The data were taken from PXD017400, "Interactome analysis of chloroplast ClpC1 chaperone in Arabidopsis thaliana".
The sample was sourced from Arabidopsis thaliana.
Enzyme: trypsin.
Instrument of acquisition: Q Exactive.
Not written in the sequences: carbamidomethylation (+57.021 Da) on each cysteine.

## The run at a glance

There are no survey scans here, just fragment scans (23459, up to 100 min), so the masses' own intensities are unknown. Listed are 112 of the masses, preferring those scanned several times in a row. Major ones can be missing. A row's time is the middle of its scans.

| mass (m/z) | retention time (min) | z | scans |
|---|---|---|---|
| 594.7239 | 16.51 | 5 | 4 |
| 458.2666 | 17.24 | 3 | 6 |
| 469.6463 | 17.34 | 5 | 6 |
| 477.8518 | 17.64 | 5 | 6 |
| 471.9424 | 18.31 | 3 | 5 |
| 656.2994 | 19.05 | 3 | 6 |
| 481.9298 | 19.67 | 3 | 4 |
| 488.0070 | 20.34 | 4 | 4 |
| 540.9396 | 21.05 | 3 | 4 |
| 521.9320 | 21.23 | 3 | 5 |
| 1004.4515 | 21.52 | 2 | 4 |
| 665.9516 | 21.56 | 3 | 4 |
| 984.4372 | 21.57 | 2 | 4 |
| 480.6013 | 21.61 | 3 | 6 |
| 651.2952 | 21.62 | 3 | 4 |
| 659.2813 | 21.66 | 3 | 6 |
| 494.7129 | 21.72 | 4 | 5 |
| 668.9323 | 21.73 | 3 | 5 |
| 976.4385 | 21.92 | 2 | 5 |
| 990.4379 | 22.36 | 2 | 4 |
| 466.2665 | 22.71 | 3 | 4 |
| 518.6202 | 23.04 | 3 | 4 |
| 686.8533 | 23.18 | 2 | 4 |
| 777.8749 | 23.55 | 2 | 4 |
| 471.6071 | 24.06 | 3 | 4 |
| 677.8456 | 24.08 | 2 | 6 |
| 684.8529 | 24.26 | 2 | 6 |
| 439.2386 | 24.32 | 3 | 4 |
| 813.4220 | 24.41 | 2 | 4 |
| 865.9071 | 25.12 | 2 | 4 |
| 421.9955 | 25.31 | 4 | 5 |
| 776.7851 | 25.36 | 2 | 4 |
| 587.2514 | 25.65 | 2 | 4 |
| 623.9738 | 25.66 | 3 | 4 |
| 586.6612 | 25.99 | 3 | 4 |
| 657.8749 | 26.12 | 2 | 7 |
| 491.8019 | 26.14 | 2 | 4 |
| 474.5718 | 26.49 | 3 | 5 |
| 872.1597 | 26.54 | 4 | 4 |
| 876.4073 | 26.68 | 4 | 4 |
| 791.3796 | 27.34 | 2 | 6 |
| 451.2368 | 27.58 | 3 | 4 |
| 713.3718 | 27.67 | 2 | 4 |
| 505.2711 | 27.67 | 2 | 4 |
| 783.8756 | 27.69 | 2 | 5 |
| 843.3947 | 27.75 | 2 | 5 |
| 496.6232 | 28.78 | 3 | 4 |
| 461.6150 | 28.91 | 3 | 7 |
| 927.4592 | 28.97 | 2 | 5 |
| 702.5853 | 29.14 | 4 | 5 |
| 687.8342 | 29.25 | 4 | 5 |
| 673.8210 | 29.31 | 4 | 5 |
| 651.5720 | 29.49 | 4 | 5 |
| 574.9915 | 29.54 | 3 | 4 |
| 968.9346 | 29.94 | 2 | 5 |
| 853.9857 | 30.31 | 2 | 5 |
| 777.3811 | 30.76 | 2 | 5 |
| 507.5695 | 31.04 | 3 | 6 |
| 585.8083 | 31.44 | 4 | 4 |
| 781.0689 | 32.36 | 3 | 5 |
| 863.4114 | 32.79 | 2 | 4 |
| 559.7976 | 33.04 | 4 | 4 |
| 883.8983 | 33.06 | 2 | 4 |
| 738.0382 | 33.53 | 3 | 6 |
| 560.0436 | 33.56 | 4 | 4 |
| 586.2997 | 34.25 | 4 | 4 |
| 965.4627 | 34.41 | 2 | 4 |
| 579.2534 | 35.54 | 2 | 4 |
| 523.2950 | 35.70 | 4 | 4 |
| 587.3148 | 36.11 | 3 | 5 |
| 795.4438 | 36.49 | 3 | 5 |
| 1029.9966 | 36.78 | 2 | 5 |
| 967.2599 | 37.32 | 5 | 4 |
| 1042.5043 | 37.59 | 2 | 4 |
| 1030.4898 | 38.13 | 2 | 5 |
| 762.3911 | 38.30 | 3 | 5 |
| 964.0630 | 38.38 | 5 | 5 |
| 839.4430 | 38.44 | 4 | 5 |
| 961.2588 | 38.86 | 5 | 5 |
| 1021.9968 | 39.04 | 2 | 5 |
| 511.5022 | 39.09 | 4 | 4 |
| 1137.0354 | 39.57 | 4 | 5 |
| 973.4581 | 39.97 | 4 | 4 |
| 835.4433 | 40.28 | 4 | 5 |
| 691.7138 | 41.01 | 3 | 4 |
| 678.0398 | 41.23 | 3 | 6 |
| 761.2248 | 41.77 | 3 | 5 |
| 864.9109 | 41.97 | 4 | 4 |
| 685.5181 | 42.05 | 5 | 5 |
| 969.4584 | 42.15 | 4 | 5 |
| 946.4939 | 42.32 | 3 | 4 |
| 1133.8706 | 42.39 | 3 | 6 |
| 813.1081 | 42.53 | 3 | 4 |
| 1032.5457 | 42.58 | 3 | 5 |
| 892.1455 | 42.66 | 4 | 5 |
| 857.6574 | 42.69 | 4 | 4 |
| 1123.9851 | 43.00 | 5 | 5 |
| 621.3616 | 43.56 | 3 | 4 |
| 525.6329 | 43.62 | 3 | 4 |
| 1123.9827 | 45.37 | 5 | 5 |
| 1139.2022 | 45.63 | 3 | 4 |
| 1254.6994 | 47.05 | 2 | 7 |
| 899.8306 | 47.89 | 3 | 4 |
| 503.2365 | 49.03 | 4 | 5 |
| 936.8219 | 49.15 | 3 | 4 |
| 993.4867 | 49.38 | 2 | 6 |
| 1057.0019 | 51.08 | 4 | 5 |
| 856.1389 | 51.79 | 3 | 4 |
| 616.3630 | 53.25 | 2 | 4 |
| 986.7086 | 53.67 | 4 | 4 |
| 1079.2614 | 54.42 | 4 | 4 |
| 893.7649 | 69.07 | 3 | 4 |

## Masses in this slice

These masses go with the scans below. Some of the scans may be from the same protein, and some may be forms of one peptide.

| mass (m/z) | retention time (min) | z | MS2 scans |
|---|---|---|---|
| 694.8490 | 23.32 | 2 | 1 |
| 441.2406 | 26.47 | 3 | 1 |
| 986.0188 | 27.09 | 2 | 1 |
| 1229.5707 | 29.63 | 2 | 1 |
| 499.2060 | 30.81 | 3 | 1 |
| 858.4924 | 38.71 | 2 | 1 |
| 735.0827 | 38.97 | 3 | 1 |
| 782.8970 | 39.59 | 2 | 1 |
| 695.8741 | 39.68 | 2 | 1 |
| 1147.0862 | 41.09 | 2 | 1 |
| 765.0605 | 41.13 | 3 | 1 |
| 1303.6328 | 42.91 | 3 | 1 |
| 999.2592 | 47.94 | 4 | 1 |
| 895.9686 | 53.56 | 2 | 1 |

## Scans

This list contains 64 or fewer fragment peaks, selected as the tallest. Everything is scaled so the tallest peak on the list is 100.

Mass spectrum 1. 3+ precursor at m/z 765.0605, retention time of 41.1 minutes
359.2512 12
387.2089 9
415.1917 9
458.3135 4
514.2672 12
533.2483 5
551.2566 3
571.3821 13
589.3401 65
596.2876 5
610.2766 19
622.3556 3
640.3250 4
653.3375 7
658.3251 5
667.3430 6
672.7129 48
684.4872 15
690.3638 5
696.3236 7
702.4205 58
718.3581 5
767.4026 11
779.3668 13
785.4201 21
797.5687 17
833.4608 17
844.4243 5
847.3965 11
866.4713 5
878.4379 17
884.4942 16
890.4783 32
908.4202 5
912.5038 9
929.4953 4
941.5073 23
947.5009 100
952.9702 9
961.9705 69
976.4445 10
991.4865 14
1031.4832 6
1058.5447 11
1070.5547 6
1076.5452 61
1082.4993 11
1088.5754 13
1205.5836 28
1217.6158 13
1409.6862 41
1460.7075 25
Annotated peaks:
589.3401: y5
702.4205: y6 +L
833.4608: y7 +M
890.4783: y8 +G
947.5009: y9 +G
1076.5452: y10 +E
1205.5836: y11 +E
1409.6862: y13 +GF
961.9705: y18++
622.3556: b7
785.4201: b8 +Y
884.4942: b9 +V
941.5073: b10 +G
1088.5754: b11 +F
1217.6158: b12 +E
1460.7075: b15 +EGG
929.4953: y9-H2O
1058.5447: y10-H2O
696.3236: y13-H2O++
952.9702: y18-H2O++
767.4026: b8-H2O
866.4713: b9-H2O
1070.5547: b11-H2O
514.2672: internal-PPGYV
Ranked matches:
* LIGSPPGYVGFEEGGMLTEAIR, secure

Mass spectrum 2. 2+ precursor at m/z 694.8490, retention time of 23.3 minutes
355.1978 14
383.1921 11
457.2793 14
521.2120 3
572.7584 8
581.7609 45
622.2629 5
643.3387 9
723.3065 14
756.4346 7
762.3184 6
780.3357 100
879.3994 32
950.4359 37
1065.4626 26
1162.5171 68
Annotated peaks:
521.2120: y4
622.2629: y5 +T
723.3065: y6 +T
780.3357: y7 +G
879.3994: y8 +V
950.4359: y9 +A
1065.4626: y10 +D
1162.5171: y11 +P
581.7609: y11++
762.3184: y7-H2O
572.7584: y11-H2O++
383.1921: internal-PDAV
Ranked matches:
* LLPDAVGTTCGER, secure

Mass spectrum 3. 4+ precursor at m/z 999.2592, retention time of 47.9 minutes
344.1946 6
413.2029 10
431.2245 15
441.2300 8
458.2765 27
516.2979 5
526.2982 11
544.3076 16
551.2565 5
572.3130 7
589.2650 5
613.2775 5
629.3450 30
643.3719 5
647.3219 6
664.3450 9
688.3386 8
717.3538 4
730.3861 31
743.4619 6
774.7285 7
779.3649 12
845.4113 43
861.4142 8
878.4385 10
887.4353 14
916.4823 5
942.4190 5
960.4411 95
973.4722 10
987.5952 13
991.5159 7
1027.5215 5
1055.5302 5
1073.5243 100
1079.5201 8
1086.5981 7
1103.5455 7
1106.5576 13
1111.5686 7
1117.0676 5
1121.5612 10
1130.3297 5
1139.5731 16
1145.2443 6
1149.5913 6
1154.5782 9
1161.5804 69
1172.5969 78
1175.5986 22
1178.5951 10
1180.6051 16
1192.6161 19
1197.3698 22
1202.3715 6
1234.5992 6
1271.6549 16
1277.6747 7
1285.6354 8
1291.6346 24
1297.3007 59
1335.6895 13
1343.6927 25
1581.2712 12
Annotated peaks:
458.2765: y4
572.3130: y5 +N
629.3450: y6 +G
730.3861: y7 +T
845.4113: y8 +D
960.4411: y9 +D
1073.5243: y10 +L
1172.5969: y11 +V
1271.6549: y12 +V
1111.5686: y21++
1175.5986: y23++ +AG
544.3076: b5
643.3719: b6 +V
887.4353: b8 +ED
344.1946: y3-NH3
942.4190: y9-H2O
1055.5302: y10-H2O
1154.5782: y11-H2O
413.2029: b4-H2O
589.2650: internal-PGDTAF
Ranked matches:
* TVTEIVEDPLSEAFLAGSFKPGDTAFVVLDDTGNPSVR, probable

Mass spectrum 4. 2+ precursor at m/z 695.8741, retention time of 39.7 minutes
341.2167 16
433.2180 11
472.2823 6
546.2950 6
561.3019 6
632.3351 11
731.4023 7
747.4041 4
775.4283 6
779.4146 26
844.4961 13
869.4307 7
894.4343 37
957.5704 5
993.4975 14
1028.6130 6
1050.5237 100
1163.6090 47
Annotated peaks:
561.3019: y5
632.3351: y6 +A
779.4146: y7 +F
894.4343: y8 +D
993.4975: y9 +V
1050.5237: y10 +G
1163.6090: y11 +L
341.2167: b3 +NLL
Ranked matches:
* NLLGVDFAADLSR, secure

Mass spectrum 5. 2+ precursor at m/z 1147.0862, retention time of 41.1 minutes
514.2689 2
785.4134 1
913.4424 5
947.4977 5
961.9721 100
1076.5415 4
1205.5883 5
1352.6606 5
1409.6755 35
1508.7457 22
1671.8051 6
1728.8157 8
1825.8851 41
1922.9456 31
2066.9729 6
Same neutral mass as scan 1, in a different charge state and at about the same time. Shared peaks include that scan's b8, y9, y10, y11, y13 and y18++.
Annotated peaks:
947.4977: y9
1076.5415: y10 +E
1205.5883: y11 +E
1352.6606: y12 +F
1409.6755: y13 +G
1508.7457: y14 +V
1671.8051: y15 +Y
1728.8157: y16 +G
1825.8851: y17 +P
913.4424: y17++
1922.9456: y18 +P
961.9721: y18++
2066.9729: y20 +GS
785.4134: b8
514.2689: internal-PPGYV
Ranked matches:
* LIGSPPGYVGFEEGGMLTEAIR, secure

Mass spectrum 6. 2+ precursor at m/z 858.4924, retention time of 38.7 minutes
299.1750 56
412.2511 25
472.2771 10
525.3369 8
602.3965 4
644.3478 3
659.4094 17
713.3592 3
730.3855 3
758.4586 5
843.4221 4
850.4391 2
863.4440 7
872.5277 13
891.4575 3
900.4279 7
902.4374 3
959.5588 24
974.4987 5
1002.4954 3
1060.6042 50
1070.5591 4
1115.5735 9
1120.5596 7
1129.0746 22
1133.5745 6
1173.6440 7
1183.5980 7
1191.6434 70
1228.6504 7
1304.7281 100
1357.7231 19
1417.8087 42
Annotated peaks:
602.3965: y6
659.4094: y7 +G
872.5277: y9 +NV
959.5588: y10 +S
1060.6042: y11 +T
1191.6434: y12 +M
1304.7281: y13 +I
1417.8087: y14 +I
299.1750: b3 +NAL
412.2511: b4 +I
525.3369: b5 +I
1173.6440: y12-H2O
644.3478: y13-NH3++
1183.5980: b12-H2O
Ranked matches:
* NALIIMTSNVGSLAIAK, secure

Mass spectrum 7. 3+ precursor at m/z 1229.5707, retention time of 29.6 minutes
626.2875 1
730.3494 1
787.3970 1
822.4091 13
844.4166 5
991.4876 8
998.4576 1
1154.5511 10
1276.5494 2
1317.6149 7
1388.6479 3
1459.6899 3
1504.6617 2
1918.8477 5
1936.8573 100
Annotated peaks:
1936.8573: b16
1918.8477: b16-H2O
Ranked matches:
* VM(+15.99)CDGTRCGLCLLVVWPSFFEEM(+15.99)QRSFSSR, uncertain

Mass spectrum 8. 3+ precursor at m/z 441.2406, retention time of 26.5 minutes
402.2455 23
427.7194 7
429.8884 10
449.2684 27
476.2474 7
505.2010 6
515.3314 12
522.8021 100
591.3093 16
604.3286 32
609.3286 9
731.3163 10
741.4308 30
Annotated peaks:
402.2455: y3 +LNR
515.3314: y4 +L
741.4308: y6 +PE
449.2684: y7++ +R
522.8021: y8++ +F
604.3286: y9++ +Y
Ranked matches:
* NYFRPELLNR, secure

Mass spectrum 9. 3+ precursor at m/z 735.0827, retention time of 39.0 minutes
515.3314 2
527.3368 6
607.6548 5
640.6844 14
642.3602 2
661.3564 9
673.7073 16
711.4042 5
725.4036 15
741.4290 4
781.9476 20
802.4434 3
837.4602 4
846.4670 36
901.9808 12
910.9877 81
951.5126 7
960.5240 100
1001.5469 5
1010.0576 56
Annotated peaks:
515.3314: y4
741.4290: y6 +PE
661.3564: y10++
725.4036: y11++ +K
781.9476: y12++ +L
846.4670: y13++ +E
910.9877: y14++ +E
960.5240: y15++ +V
640.6844: y15+++
1010.0576: y16++ +V
673.7073: y16+++
711.4042: y17+++ +L
837.4602: y13-H2O++
901.9808: y14-H2O++
951.5126: y15-H2O++
1001.5469: y16-NH3++
Ranked matches:
* ALVVEELKNYFRPELLNR, secure

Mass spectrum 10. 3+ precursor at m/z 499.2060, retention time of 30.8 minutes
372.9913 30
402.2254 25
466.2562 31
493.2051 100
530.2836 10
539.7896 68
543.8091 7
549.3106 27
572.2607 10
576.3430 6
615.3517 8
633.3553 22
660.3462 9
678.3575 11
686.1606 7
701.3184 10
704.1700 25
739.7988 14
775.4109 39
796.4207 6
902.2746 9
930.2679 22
Annotated peaks: no ion series assigned
Ranked matches: no confident match

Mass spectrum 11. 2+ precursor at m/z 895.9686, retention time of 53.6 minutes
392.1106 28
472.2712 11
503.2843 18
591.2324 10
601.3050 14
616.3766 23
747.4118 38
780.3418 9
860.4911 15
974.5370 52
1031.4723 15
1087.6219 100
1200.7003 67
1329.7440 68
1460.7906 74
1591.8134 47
Annotated peaks:
503.2843: y4
616.3766: y5 +L
747.4118: y6 +M
860.4911: y7 +L
974.5370: y8 +N
1087.6219: y9 +L
1200.7003: y10 +I
1329.7440: y11 +E
1460.7906: y12 +M
1591.8134: y13 +M
591.2324: b5
Ranked matches:
* AQMMEILNLMLQDLK, secure

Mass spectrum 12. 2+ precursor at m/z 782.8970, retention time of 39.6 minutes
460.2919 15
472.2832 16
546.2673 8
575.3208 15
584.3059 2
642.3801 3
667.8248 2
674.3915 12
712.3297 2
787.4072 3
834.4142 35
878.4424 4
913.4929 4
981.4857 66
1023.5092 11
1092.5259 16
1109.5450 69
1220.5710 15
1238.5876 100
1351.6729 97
Annotated peaks:
460.2919: y4
575.3208: y5 +D
674.3915: y6 +V
834.4142: y7 +C
981.4857: y8 +F
1109.5450: y9 +Q
1238.5876: y10 +E
1351.6729: y11 +L
584.3059: b5
1092.5259: y9-NH3
546.2673: y9-H2O++
1220.5710: y10-H2O
667.8248: y11-NH3++
Ranked matches:
* NVLEQFCVDLTAR, secure

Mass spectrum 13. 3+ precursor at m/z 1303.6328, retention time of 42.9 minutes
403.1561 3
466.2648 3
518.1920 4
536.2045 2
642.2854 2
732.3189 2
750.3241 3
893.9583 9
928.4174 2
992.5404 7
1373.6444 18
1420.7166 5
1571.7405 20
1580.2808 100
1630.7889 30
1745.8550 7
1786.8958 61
Annotated peaks:
466.2648: y4
992.5404: y9
1786.8958: y17
893.9583: y17++
1580.2808: y29++
1630.7889: y30++ +T
536.2045: b4
750.3241: b6 +LT
1571.7405: y29-NH3++
403.1561: b3-H2O
518.1920: b4-H2O
732.3189: b6-H2O
Ranked matches:
* EYQDLTPYANALEENWGKPPGNLNSDGENLLVYGK, uncertain

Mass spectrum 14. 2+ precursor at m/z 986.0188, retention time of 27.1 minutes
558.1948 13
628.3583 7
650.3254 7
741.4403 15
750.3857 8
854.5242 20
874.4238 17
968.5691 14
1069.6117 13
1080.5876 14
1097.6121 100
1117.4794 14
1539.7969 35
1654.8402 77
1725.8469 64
Annotated peaks:
874.4238: y8
628.3583: b5
741.4403: b6 +L
854.5242: b7 +I
968.5691: b8 +N
1097.6121: b9 +E
1539.7969: b13
1725.8469: b15 +DA
1080.5876: b9-NH3
1069.6117: a9
Ranked matches:
* RFQPVLINEPSEEDAVK, secure

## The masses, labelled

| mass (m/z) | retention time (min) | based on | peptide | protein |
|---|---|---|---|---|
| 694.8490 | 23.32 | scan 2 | LLPDAVGTTCGER | SUS1 |
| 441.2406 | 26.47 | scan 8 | NYFRPELLNR | CLPD |
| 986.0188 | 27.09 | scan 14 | RFQPVLINEPSEEDAVK | CLPD |
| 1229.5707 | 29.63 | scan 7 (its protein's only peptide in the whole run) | VM(+15.99)CDGTRCGLCLLVVWPSFFEEM(+15.99)QRSFSSR (uncertain) | hypothetical protein (A0A7G2FHR2), if the peptide is right (rests on one peptide) |
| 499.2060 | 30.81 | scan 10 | unlabelled | - |
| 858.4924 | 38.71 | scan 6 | NALIIMTSNVGSLAIAK | CLPD |
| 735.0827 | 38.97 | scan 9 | ALVVEELKNYFRPELLNR | CLPD |
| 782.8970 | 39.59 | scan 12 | NVLEQFCVDLTAR | CLPD |
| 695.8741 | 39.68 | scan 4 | NLLGVDFAADLSR | SEC24A |
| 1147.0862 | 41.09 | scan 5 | LIGSPPGYVGFEEGGMLTEAIR | CLPD |
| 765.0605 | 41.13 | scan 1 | LIGSPPGYVGFEEGGMLTEAIR | CLPD |
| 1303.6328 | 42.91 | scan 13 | EYQDLTPYANALEENWGKPPGNLNSDGENLLVYGK (uncertain) | CHLH, if the peptide is right |
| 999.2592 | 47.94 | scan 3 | TVTEIVEDPLSEAFLAGSFKPGDTAFVVLDDTGNPSVR | CLPD |
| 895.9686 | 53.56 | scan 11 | AQMMEILNLMLQDLK | CLPD |

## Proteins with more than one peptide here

- Scans 1, 3, 5, 6, 8, 9, 11, 12 and 14: 8 peptides of Chaperone protein ClpD, chloroplastic (CLPD, P42762). These scans cover residues 269-281, 446-462, 705-726, 770-786, 810-827, 840-854 and 891-928 of its 945 residues.